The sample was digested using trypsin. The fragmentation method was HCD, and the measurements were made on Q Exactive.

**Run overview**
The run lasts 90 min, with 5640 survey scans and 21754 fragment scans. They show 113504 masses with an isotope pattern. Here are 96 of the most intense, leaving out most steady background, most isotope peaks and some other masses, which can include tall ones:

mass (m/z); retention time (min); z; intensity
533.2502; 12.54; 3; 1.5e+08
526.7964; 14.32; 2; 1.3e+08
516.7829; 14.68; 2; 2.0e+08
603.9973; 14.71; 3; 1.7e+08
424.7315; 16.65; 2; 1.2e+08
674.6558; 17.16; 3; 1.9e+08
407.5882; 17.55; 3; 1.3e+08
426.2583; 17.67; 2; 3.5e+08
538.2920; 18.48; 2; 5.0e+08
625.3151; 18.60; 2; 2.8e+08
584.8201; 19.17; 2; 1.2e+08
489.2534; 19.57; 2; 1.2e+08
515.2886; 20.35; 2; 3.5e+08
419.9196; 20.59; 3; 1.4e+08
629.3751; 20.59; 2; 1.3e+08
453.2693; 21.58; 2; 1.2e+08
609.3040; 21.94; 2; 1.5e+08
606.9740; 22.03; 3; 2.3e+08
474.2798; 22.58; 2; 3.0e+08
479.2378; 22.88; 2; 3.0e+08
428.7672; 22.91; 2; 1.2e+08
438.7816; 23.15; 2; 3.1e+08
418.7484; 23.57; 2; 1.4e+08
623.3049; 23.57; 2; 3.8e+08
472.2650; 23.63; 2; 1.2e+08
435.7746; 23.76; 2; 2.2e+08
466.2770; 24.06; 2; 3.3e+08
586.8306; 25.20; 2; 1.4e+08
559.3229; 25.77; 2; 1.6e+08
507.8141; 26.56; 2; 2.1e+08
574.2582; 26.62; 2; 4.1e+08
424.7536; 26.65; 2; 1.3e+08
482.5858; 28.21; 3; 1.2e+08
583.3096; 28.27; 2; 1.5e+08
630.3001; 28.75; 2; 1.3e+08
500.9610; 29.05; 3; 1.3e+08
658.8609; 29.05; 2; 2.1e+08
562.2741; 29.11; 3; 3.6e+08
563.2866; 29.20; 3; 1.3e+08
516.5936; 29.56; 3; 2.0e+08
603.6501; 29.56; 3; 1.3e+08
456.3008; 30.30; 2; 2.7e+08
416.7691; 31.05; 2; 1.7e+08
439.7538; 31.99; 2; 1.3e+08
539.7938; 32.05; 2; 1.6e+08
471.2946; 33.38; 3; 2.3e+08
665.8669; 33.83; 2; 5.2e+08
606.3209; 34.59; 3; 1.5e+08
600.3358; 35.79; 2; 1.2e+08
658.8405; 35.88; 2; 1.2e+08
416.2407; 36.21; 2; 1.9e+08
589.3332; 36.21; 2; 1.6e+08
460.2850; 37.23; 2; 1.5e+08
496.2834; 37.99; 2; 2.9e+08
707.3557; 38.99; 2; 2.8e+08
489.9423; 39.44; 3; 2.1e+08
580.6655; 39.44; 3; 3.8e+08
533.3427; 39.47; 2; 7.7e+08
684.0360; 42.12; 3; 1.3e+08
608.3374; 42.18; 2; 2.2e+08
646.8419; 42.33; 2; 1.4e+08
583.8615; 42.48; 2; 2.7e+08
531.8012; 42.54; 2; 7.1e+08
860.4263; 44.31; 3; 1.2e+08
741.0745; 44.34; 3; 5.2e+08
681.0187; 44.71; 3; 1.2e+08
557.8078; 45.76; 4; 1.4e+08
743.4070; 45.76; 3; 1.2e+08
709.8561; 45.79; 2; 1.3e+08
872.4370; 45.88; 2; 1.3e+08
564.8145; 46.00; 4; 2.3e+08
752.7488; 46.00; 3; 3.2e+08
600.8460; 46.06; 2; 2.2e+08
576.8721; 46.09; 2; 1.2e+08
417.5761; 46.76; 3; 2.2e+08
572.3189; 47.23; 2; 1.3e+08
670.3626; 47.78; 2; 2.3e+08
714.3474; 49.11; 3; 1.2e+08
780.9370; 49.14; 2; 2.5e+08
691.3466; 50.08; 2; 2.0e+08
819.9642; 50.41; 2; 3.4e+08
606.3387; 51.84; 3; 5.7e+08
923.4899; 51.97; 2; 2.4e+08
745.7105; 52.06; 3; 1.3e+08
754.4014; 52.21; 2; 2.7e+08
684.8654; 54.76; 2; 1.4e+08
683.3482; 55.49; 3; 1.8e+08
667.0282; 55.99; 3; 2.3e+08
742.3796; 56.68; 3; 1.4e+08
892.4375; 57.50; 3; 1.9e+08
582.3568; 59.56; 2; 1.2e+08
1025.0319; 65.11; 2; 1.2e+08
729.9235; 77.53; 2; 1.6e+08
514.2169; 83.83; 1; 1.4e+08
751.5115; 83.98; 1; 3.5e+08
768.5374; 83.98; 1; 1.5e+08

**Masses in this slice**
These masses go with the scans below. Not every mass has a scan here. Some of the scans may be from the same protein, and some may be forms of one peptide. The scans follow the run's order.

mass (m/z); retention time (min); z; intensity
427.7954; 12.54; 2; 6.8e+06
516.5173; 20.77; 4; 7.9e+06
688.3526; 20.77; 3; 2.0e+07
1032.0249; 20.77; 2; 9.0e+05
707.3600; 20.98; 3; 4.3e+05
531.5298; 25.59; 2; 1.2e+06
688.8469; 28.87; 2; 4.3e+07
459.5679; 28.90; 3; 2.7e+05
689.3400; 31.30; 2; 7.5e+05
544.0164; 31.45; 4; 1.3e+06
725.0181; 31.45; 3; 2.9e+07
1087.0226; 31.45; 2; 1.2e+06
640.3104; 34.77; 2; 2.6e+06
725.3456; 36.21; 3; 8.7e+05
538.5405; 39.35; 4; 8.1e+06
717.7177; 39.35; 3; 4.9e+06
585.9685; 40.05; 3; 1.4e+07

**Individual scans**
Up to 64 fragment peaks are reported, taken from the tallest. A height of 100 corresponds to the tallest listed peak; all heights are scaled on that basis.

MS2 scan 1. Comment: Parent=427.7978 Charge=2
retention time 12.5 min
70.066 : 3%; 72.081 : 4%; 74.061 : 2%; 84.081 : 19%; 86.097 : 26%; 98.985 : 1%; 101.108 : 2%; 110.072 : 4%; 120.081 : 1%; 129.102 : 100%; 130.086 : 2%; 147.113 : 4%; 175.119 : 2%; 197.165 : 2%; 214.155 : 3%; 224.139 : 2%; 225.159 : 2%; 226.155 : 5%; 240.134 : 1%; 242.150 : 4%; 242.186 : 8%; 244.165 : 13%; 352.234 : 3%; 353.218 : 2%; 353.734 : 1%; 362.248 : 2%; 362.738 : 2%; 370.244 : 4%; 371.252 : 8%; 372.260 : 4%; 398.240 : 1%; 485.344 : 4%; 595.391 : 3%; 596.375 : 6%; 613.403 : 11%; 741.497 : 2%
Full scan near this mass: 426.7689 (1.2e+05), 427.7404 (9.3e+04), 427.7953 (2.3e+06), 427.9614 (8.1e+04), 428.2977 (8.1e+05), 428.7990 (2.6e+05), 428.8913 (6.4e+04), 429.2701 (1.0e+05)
What it could be:
* LKQLKPK (99%)
Peak identities:
P immonium	70.066
K-NH3 immonium	84.081
L/I immonium	86.097
K immonium	101.108
y1-H2O	129.102
y1-NH3	130.086
y1	147.113
int. QL-CO	214.155
b2-NH3	225.159
y2-H2O	226.155
int. QL	242.150
b2	242.186
y2	244.165
b3-H2O	352.234
b3-NH3	353.218
y6-NH3 2+	362.738
b3	370.244
y6 2+	371.252
y3	372.260
y4	485.344
y5-NH3	596.375
y5	613.403
y6	741.497

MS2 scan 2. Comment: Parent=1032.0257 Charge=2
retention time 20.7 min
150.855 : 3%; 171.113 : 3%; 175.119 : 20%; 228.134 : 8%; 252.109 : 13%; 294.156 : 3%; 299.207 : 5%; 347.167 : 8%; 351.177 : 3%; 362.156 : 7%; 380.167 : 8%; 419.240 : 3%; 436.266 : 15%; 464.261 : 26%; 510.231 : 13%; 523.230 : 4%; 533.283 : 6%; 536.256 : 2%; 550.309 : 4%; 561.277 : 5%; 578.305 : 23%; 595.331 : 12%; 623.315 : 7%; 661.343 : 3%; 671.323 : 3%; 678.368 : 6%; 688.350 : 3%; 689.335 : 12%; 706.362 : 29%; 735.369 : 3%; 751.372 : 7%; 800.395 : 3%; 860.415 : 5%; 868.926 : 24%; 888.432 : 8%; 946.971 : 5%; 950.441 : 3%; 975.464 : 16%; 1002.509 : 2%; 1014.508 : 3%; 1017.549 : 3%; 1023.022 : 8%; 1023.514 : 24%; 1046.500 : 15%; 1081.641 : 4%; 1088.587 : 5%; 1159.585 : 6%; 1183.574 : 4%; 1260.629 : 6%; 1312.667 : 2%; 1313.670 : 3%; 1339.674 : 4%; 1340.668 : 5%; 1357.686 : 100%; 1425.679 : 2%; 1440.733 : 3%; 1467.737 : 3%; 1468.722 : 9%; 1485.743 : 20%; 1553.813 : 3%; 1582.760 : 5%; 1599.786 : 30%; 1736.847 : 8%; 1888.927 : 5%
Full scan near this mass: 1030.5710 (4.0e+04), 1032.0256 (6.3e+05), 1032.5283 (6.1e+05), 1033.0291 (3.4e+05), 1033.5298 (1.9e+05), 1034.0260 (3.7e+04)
What it could be:
* GLGVHNQPTLASHQIYGDR (99%)
Peak identities:
b2	171.113
y1	175.119
b3	228.134
int. HN	252.109
int. GVH	294.156
y3	347.167
int. VHN	351.177
int. HNQ	380.167
a5	436.266
b5	464.261
y4	510.231
a6	550.309
b6-NH3	561.277
b6	578.305
y5	623.315
a7	678.368
b7-H2O	688.350
b7-NH3	689.335
b7	706.362
y6	751.372
y14 2+	800.395
y15-NH3 2+	860.415
y15 2+	868.926
y7	888.432
y17 2+	946.971
y8	975.464
b10	1017.549
parent-H2O 2+	1023.022
parent-NH3 2+	1023.514
y9	1046.500
b11	1088.587
y10	1159.585
y11	1260.629
b13	1312.667
b13 isotope	1313.670
y12-H2O	1339.674
y12-NH3	1340.668
y12	1357.686
b14	1440.733
y13-H2O	1467.737
y13-NH3	1468.722
y13	1485.743
b15	1553.813
y14-NH3	1582.760
y14	1599.786
y15	1736.847
b18	1888.927

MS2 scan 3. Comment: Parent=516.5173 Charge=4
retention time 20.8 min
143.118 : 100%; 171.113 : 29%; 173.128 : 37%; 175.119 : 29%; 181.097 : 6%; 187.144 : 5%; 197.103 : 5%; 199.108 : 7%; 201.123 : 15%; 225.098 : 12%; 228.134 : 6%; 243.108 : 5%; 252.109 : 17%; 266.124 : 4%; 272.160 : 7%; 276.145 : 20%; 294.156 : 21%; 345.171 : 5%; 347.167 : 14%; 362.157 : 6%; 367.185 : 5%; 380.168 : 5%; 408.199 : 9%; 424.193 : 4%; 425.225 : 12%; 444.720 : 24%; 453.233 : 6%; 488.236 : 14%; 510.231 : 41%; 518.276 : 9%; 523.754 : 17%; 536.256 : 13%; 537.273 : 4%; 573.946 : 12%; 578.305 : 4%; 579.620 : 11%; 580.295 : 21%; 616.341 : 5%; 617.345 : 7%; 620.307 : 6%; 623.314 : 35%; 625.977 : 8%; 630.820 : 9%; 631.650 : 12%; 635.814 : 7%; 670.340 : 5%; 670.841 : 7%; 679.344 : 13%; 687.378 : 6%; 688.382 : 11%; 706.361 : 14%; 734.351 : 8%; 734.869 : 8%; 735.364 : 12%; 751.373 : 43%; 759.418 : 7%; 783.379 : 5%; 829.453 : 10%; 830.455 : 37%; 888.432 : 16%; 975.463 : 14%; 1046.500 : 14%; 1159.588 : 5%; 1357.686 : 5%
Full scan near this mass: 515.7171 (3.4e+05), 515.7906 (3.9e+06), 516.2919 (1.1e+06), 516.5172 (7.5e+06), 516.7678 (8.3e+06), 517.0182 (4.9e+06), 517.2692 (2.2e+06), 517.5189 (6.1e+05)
The same neutral mass as scan 2, at another charge and at about the same time. Shared peaks include scan 2's y4, y5, y6, y7, y8, y9, y10 and y12.
What it could be:
* GLGVHNQPTLASHQIYGDR (99%)
Peak identities:
a2	143.118
b2	171.113
y1	175.119
int. PT-H2O	181.097
int. SH-CO	197.103
int. PT	199.108
int. SH	225.098
b3	228.134
int. NQ	243.108
int. HN	252.109
int. HQ	266.124
int. GVH	294.156
b7-NH3 2+	345.171
y3	347.167
y6-H2O 2+	367.185
int. HNQ	380.168
int. GVHN	408.199
int. ASHQ	424.193
y7 2+	444.720
y12 3+	453.233
y8 2+	488.236
y4	510.231
y9 2+	523.754
b6	578.305
y15 3+	579.620
y10 2+	580.295
y5	623.314
y11 2+	630.820
y17 3+	631.650
y12-H2O 2+	670.340
y12-H2O 2+ isotope	670.841
y12 2+	679.344
b7	706.361
y6-NH3	734.351
y13-NH3 2+	734.869
y13-NH3 2+ isotope	735.364
y6	751.373
y7	888.432
y8	975.463
y9	1046.500
y10	1159.588
y12	1357.686
Looks chimeric with: TVAAAVAEAAR (2+, m/z 515.29): b2 201.123, b3 272.160, y6 616.341, y7 687.378, y9 829.453

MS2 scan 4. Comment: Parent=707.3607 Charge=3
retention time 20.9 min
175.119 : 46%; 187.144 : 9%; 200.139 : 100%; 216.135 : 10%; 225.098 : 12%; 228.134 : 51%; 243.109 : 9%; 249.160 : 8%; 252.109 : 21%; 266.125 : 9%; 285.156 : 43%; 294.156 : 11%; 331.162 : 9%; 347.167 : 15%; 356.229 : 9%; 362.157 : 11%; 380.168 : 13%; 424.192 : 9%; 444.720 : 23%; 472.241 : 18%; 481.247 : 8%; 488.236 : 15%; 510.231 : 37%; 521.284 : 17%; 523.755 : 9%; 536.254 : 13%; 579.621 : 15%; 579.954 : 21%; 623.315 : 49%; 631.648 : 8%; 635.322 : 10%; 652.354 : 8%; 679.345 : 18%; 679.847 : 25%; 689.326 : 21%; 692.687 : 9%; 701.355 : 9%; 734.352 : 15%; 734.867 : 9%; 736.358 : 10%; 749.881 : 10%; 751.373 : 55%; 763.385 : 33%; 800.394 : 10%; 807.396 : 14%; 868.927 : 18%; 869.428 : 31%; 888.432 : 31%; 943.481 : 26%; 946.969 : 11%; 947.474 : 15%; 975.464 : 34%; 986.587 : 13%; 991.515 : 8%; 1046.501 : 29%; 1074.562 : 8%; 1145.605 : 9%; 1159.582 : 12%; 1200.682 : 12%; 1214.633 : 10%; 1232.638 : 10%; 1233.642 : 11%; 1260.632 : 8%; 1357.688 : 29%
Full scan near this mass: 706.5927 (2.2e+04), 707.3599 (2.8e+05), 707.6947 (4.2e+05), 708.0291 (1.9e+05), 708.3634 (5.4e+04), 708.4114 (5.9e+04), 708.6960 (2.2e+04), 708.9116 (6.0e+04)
Compared with scan 3, this peptide measures about 57.02 Da heavier. The peaks in common include that scan's y8, y8 2+, y9, y9 2+, y10, y12, y12 2+ and y17 3+. Shifted by that mass: that scan's b2 to 228.134, b3 to 285.156, b6 to 635.322, b7 to 763.385.
What it could be:
* [+57.0215]-GLGVHNQPTLASHQIYGDR (75%)
Peak identities:
y1	175.119
a2	200.139
int. SH	225.098
b2	228.134
int. NQ	243.109
int. HN	252.109
int. HQ	266.125
b3	285.156
int. GVH	294.156
y3	347.167
int. HNQ	380.168
int. ASHQ	424.192
y7 2+	444.720
b9-H2O 2+	472.241
b9 2+	481.247
y8 2+	488.236
y4	510.231
b5	521.284
y9 2+	523.755
y5	623.315
y17 3+	631.648
b6	635.322
y12 2+	679.345
y12 2+ isotope	679.847
parent-H2O 3+	701.355
y6-NH3	734.352
y13-NH3 2+	734.867
y6	751.373
b7	763.385
y14 2+	800.394
y15 2+	868.927
y15 2+ isotope	869.428
y7	888.432
b9-H2O	943.481
y17 2+	946.969
y17 2+ isotope	947.474
y8	975.464
y9	1046.501
b10	1074.562
b11	1145.605
y10	1159.582
b12-H2O	1214.633
b12	1232.638
b12 isotope	1233.642
y11	1260.632
y12	1357.688

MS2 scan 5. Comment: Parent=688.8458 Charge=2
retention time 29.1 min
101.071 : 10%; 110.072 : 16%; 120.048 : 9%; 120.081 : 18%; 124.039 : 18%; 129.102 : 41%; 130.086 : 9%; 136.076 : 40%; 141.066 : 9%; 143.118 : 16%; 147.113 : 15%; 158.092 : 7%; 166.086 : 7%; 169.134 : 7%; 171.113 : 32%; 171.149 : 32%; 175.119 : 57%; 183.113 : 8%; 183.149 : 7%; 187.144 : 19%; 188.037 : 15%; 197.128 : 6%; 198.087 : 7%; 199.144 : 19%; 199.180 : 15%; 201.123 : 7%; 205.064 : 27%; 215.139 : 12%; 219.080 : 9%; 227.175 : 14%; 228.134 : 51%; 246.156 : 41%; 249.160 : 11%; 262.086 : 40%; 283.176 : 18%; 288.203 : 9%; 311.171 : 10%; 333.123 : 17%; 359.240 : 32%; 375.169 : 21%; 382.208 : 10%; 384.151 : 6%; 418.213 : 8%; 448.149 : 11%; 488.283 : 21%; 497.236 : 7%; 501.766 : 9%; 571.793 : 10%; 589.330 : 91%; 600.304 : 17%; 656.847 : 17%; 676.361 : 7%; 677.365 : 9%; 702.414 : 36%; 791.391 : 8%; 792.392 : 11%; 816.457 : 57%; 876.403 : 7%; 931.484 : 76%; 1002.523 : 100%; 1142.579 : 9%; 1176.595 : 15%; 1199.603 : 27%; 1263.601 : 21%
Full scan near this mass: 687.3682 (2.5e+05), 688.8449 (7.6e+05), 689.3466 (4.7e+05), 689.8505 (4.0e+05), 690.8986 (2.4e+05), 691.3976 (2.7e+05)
What it could be:
* IGGM[+15.9949]ADNITELAR (99%)
Peak identities:
a2	143.118
y1-NH3	158.092
b2	171.113
y1	175.119
int. IT-CO	187.144
int. IT-H2O	197.128
int. GM[+15.9949]	205.064
int. IT	215.139
int. M[+15.9949]A	219.080
b3	228.134
y2	246.156
int. GGM[+15.9949]	262.086
b4-CH4SO	311.171
int. GGM[+15.9949]A	333.123
y3	359.240
b4	375.169
b5-CH4SO	382.208
int. M[+15.9949]ADN	448.149
y4	488.283
b6-CH4SO	497.236
y9 2+	501.766
y5	589.330
parent-CH4SO 2+	656.847
y6	702.414
y7	816.457
y8	931.484
y9	1002.523
y11-CH4SO	1142.579
y12-CH4SO	1199.603
y12	1263.601

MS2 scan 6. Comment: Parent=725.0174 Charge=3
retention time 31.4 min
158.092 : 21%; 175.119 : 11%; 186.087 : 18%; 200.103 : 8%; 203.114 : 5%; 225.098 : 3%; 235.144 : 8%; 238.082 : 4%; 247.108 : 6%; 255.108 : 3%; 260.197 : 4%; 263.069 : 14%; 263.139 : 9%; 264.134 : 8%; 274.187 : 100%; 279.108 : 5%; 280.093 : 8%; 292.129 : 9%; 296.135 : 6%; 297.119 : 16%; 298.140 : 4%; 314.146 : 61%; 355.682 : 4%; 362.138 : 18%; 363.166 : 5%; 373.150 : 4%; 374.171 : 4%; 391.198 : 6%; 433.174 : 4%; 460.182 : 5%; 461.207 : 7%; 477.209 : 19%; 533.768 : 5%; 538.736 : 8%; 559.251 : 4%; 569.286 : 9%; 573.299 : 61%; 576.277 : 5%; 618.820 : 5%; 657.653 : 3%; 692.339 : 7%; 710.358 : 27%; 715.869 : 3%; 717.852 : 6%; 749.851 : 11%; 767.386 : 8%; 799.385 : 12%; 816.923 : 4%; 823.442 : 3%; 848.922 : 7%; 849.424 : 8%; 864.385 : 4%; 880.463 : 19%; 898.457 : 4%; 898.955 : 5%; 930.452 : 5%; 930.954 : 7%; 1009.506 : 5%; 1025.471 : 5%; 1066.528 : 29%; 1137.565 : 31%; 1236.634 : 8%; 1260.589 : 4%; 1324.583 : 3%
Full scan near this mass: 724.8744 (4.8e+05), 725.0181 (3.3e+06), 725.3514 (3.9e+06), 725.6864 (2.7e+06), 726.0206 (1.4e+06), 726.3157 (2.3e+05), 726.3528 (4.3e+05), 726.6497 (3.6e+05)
What it could be:
* NAQYVVDM[+15.9949]VAGEGIHPSDVR (99%)
Peak identities:
a2	158.092
y1	175.119
b2	186.087
int. AQ	200.103
int. YV-CO	235.144
int. DM[+15.9949]	263.069
int. YV	263.139
int. QY-CO	264.134
y2	274.187
int. QY	292.129
b3-H2O	296.135
b3-NH3	297.119
b3	314.146
y6 2+	355.682
int. VDM[+15.9949]	362.138
int. AQY	363.166
int. QYV	391.198
int. DM[+15.9949]VA	433.174
b4-NH3	460.182
int. VVDM[+15.9949]	461.207
b4	477.209
y10 2+	533.768
b5-NH3	559.251
y11 2+	569.286
y5	573.299
b5	576.277
y12 2+	618.820
y13 2+	692.339
y6	710.358
y14-CH4SO 2+	717.852
y14 2+	749.851
y15-CH4SO 2+	767.386
y15 2+	799.385
y16-CH4SO 2+	816.923
y7	823.442
y16 2+	848.922
y16 2+ isotope	849.424
y8	880.463
y17-CH4SO 2+	898.457
y17-CH4SO 2+ isotope	898.955
y17 2+	930.452
y17 2+ isotope	930.954
y9	1009.506
y10	1066.528
y11	1137.565
y12	1236.634

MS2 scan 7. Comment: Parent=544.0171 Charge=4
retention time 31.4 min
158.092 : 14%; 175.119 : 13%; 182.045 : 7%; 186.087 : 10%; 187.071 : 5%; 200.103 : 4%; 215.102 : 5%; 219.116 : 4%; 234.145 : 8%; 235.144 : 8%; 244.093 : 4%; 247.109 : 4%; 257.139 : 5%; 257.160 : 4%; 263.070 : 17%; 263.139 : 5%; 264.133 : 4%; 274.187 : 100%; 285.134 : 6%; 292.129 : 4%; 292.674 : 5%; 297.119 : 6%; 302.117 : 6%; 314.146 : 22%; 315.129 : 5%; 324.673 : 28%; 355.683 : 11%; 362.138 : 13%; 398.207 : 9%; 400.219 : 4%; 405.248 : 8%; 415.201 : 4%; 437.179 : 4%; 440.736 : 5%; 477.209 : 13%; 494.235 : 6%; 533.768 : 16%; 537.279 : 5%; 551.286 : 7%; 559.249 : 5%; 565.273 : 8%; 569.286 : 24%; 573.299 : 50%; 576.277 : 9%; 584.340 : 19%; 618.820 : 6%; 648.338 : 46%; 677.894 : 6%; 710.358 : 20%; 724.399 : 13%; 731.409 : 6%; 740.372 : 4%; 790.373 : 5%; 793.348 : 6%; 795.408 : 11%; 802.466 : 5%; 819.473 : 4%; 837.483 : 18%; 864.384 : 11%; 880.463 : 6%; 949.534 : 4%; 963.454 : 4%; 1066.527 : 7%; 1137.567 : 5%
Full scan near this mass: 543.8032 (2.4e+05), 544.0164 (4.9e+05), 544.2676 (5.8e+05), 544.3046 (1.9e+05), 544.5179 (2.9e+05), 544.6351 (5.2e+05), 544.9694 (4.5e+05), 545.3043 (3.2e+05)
Same neutral mass as scan 6, in a different charge state and at about the same time. Shared peaks include that scan's y6, y6 2+, y8, y10, y10 2+, y11, y11 2+ and y12 2+.
What it could be:
* NAQYVVDM[+15.9949]VAGEGIHPSDVR (99%)
Peak identities:
a2	158.092
y1	175.119
b2	186.087
int. GE	187.071
int. AQ	200.103
int. VD	215.102
int. M[+15.9949]V-CO	219.116
int. YV-CO	235.144
int. GEG	244.093
int. M[+15.9949]V	247.109
y2-NH3	257.160
int. DM[+15.9949]	263.070
int. YV	263.139
int. QY-CO	264.133
y2	274.187
int. QY	292.129
b3-NH3	297.119
b3	314.146
int. AGEG	315.129
y6 2+	355.683
int. VDM[+15.9949]	362.138
int. HPSD	437.179
y8 2+	440.736
b4	477.209
y10 2+	533.768
b5-NH3	559.249
y11 2+	569.286
y5	573.299
b5	576.277
y12 2+	618.820
y6	710.358
b7	790.373
y8	880.463
y10	1066.527
y11	1137.567

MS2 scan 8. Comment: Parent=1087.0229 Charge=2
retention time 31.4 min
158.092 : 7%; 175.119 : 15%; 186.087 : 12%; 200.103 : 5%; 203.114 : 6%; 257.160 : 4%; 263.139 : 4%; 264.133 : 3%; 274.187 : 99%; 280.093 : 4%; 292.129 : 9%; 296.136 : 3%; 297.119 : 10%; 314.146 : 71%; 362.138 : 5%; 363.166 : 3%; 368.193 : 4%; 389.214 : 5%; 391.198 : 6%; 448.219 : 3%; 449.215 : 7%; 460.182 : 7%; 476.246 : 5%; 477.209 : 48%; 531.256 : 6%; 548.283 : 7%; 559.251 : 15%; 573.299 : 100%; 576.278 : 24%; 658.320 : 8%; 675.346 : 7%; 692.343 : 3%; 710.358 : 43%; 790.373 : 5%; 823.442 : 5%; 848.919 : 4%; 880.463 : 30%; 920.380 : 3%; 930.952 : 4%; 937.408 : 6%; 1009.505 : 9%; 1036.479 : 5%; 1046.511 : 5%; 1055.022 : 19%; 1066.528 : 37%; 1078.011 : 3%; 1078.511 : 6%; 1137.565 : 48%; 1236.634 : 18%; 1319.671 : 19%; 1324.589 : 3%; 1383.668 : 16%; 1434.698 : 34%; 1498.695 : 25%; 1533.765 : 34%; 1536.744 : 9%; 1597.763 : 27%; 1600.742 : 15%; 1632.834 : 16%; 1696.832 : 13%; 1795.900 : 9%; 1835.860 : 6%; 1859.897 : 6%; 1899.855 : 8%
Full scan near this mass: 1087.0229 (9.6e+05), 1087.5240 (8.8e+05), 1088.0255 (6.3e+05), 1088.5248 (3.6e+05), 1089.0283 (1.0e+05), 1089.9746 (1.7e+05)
The same neutral mass as scan 6, in a different charge state and at about the same time. Shared peaks include scan 6's y7, y8, y9, y10, y11, y12, y13 2+ and y16 2+.
What it could be:
* NAQYVVDM[+15.9949]VAGEGIHPSDVR (99%)
Peak identities:
a2	158.092
y1	175.119
b2	186.087
int. AQ	200.103
y2-NH3	257.160
int. YV	263.139
int. QY-CO	264.133
y2	274.187
int. QY	292.129
b3-H2O	296.136
b3-NH3	297.119
b3	314.146
int. VDM[+15.9949]	362.138
int. AQY	363.166
y3	389.214
int. QYV	391.198
a4	449.215
b4-NH3	460.182
y4	476.246
b4	477.209
a5	548.283
b5-NH3	559.251
y5	573.299
b5	576.278
b6-NH3	658.320
b6	675.346
y13 2+	692.343
y6	710.358
b7	790.373
y7	823.442
y16 2+	848.919
y8	880.463
b8-NH3	920.380
b8	937.408
y9	1009.505
b9	1036.479
parent-CH4SO 2+	1055.022
y10	1066.528
parent-H2O 2+	1078.011
parent-NH3 2+	1078.511
y11	1137.565
y12	1236.634
y13-CH4SO	1319.671
y13	1383.668
y14-CH4SO	1434.698
y14	1498.695
y15-CH4SO	1533.765
b15-CH4SO	1536.744
y15	1597.763
b15	1600.742
y16-CH4SO	1632.834
y16	1696.832
y17-CH4SO	1795.900
b18-CH4SO	1835.860
y17	1859.897
b18	1899.855

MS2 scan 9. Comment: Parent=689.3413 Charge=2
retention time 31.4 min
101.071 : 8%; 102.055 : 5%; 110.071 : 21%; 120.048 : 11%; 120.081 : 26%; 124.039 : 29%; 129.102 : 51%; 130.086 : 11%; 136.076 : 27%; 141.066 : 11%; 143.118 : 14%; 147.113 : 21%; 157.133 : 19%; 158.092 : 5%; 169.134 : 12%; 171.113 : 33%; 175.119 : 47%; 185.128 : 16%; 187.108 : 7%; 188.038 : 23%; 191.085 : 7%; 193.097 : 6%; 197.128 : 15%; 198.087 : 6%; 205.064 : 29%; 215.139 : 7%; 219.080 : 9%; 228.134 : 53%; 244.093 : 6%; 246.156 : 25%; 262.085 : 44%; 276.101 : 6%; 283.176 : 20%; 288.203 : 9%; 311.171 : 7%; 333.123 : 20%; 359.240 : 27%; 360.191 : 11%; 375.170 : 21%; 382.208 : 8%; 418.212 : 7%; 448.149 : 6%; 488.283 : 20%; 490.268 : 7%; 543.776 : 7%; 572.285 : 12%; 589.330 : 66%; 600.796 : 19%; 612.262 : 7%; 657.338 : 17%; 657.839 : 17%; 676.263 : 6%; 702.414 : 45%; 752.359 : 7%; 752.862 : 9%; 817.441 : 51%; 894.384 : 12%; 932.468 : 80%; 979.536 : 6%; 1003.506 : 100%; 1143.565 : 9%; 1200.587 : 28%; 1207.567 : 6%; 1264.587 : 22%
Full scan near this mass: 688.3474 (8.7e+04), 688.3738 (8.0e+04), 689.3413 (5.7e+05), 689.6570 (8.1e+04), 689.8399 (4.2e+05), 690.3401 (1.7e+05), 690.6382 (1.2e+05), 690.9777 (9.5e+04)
Against scan 5, this peptide measures about 0.99 Da heavier. Recurring here: scan 5's b3, b4, y1, y2, y3, y4, y5 and y6. Shifted by that mass: that scan's y7 to 817.441, y8 to 932.468, y9 to 1003.506, y12 to 1264.587.
What it could be:
* IGGM[+15.9949]ADN[+0.9840]ITELAR (99%)
Peak identities:
E immonium	102.055
a2	143.118
int. LA-CO	157.133
y1-NH3	158.092
b2	171.113
y1	175.119
int. LA	185.128
int. M[+15.9949]A-CO	191.085
int. IT-H2O	197.128
int. GM[+15.9949]	205.064
int. IT	215.139
int. M[+15.9949]A	219.080
b3	228.134
y2	246.156
int. GGM[+15.9949]	262.085
int. GM[+15.9949]A	276.101
b4-CH4SO	311.171
int. GGM[+15.9949]A	333.123
y3	359.240
b4	375.170
b5-CH4SO	382.208
y4	488.283
y5	589.330
b7-CH4SO	612.262
parent-CH4SO 2+	657.338
parent-CH4SO 2+ isotope	657.839
b7	676.263
y6	702.414
y7	817.441
y8	932.468
y9	1003.506
y11-CH4SO	1143.565
y12-CH4SO	1200.587
y11	1207.567
y12	1264.587

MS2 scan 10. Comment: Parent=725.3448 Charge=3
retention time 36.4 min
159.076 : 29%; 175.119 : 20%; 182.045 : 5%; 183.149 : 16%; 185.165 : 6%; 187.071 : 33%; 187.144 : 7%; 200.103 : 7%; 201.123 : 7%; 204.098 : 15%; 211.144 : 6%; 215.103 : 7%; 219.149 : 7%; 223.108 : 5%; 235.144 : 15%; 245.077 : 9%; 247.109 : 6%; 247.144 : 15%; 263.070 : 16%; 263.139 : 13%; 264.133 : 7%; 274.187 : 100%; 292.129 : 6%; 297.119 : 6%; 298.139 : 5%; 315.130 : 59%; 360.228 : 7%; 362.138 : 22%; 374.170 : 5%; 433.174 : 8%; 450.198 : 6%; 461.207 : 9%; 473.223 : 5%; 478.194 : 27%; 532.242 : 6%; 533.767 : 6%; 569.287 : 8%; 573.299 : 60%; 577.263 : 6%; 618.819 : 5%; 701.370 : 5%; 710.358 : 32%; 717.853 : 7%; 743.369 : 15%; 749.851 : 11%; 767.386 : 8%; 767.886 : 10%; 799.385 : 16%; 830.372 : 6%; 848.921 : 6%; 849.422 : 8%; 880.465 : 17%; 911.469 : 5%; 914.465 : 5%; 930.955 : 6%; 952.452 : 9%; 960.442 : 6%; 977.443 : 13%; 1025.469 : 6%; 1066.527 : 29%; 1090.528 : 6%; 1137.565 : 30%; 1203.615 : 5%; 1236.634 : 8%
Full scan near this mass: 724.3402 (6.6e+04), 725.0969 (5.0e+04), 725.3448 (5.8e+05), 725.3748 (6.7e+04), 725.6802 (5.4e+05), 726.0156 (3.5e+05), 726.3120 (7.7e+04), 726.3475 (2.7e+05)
Relative to scan 7, this peptide measures about 0.97 Da heavier. Recurring here: scan 7's y5, y6, y8, y10, y10 2+, y11, y11 2+ and y12 2+. Moved by the same mass: scan 7's b4 to 478.194, b5 to 577.263.
What it could be:
* N[+0.9840]AQYVVDM[+15.9949]VAGEGIHPSDVR (95%)
Peak identities:
a2	159.076
y1	175.119
b2	187.071
int. AQ	200.103
int. VD	215.103
int. YV-CO	235.144
int. M[+15.9949]V	247.109
int. DM[+15.9949]	263.070
int. YV	263.139
int. QY-CO	264.133
y2	274.187
int. QY	292.129
b3-H2O	297.119
b3	315.130
int. VDM[+15.9949]	362.138
int. DM[+15.9949]VA	433.174
a4	450.198
int. VVDM[+15.9949]	461.207
b4	478.194
y10 2+	533.767
y11 2+	569.287
y5	573.299
b5	577.263
y12 2+	618.819
y6	710.358
y14-CH4SO 2+	717.853
y14 2+	749.851
y15-CH4SO 2+	767.386
y15-CH4SO 2+ isotope	767.886
y15 2+	799.385
y16 2+	848.921
y16 2+ isotope	849.422
y8	880.465
y10	1066.527
y11	1137.565
y12	1236.634

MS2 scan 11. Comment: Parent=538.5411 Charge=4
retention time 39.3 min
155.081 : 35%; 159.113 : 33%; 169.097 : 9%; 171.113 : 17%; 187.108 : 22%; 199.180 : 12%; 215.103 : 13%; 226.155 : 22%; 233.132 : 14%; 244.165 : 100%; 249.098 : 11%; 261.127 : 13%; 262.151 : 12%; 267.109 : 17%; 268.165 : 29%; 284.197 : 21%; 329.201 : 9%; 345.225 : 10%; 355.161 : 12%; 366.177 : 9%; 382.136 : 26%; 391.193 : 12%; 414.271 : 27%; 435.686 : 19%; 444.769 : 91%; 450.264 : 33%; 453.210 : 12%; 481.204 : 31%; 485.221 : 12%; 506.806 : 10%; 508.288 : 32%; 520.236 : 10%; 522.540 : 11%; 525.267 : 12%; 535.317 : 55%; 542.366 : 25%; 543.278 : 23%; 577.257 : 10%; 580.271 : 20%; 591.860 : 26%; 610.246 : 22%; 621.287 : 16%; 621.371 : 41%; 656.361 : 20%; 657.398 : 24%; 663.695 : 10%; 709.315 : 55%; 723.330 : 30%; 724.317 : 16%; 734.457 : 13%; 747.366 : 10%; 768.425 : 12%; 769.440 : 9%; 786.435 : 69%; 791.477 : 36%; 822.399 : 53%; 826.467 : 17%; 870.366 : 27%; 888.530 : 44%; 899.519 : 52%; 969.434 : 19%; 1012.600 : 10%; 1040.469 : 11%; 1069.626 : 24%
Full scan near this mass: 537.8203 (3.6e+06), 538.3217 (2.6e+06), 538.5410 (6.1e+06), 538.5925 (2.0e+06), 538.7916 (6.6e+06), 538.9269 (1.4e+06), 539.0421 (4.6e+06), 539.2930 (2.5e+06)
What it could be:
* VDEHVELM[+15.9949]IGLIEDKGLPK (99%)
Peak identities:
int. IG	171.113
a2	187.108
b2	215.103
y2-H2O	226.155
int. LM[+15.9949]-CO	233.132
y2	244.165
int. EH-H2O	249.098
int. LM[+15.9949]	261.127
int. EH	267.109
int. GLP	268.165
int. IGL	284.197
y6 2+	329.201
b6 2+	355.161
int. EHV	366.177
int. DEH	382.136
y4	414.271
y8 2+	450.264
a4	453.210
b4	481.204
b8 2+	485.221
y9 2+	506.806
parent-CH4SO 4+	522.540
y10 2+	535.317
y5	542.366
b5	580.271
y11 2+	591.860
y6	657.398
b6	709.315
y7-H2O	768.425
y7	786.435
b7	822.399
y8	899.519
b8	969.434
y9	1012.600
y10	1069.626
Looks chimeric with: SVPGIIYGLR (2+, m/z 537.82): y3 345.225, y4 508.288, y5 621.371, y6 734.457, y7 791.477, y8 888.530

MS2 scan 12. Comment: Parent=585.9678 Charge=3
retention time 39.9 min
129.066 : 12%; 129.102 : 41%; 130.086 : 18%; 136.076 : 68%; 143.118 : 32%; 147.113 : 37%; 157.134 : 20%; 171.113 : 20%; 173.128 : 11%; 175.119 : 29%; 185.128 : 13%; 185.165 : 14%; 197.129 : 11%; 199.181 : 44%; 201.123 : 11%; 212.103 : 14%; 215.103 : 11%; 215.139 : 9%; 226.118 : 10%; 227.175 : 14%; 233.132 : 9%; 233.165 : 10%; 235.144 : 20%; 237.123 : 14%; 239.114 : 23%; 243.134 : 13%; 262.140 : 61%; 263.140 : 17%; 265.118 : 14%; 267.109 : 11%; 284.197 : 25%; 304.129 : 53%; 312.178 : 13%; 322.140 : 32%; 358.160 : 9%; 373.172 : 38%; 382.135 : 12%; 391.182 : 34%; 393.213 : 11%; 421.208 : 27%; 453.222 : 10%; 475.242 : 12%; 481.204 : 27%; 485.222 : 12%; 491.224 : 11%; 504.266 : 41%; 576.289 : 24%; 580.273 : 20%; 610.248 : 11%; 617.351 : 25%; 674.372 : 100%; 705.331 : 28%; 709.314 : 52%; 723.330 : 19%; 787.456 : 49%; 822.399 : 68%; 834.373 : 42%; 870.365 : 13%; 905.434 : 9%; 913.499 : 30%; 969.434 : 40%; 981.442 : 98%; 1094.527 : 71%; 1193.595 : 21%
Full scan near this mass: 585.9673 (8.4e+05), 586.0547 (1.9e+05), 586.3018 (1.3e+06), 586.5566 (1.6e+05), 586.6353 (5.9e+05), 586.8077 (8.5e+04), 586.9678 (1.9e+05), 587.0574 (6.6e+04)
Against scan 11, the neutral mass is about 395.25 Da lighter. Recurring here: that scan's b2, b4, b5, b6, b7, b8 and b8 2+. Moved by the same mass: that scan's y5 to 147.113 (y1 here), y6 to 262.140 (y2 here), y7 to 391.182 (y3 here), y8 to 504.266 (y4 here), y9 to 617.351 (y5 here).
What it could be:
* VDEHVELM[+15.9949]IGLIEDK (99%)
Peak identities:
y1-H2O	129.102
y1-NH3	130.086
y1	147.113
b2	215.103
y2	262.140
int. IGL	284.197
int. IED	358.160
y3-H2O	373.172
int. DEH	382.135
y3	391.182
b4	481.204
b8 2+	485.222
y4	504.266
b5	580.273
y5	617.351
y6	674.372
b6	709.314
y7	787.456
b7	822.399
b8-CH4SO	905.434
b8	969.434

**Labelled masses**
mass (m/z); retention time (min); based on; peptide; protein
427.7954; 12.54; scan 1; LKQLKPK; frhA
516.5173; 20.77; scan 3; GLGVHNQPTLASHQIYGDR; frhA
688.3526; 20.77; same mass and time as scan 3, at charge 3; GLGVHNQPTLASHQIYGDR; frhA
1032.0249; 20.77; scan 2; GLGVHNQPTLASHQIYGDR; frhA
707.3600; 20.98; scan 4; [+57.0215]-GLGVHNQPTLASHQIYGDR (uncertain); frhA, if the peptide is right
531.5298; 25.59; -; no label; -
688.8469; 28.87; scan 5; IGGM[+15.9949]ADNITELAR; frhA
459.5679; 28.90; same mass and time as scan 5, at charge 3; IGGM[+15.9949]ADNITELAR; frhA
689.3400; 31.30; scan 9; IGGM[+15.9949]ADN[+0.9840]ITELAR; frhA
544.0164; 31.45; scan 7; NAQYVVDM[+15.9949]VAGEGIHPSDVR; frhA
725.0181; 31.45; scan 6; NAQYVVDM[+15.9949]VAGEGIHPSDVR; frhA
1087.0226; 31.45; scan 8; NAQYVVDM[+15.9949]VAGEGIHPSDVR; frhA
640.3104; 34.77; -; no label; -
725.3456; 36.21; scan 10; N[+0.9840]AQYVVDM[+15.9949]VAGEGIHPSDVR; frhA
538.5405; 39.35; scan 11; VDEHVELM[+15.9949]IGLIEDKGLPK; frhA
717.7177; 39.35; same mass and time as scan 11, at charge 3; VDEHVELM[+15.9949]IGLIEDKGLPK; frhA
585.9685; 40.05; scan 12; VDEHVELM[+15.9949]IGLIEDK; frhA

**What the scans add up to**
- Scans 1, 2, 3, 5, 6, 7, 8, 9, 10, 11 and 12: 6 peptides of Coenzyme F420 hydrogenase subunit alpha (frhA, P19496, Methanothermobacter thermautotrophicus). These scans cover residues 136-168 and 175-219 of its 405 residues. Scan 4 may belong here too.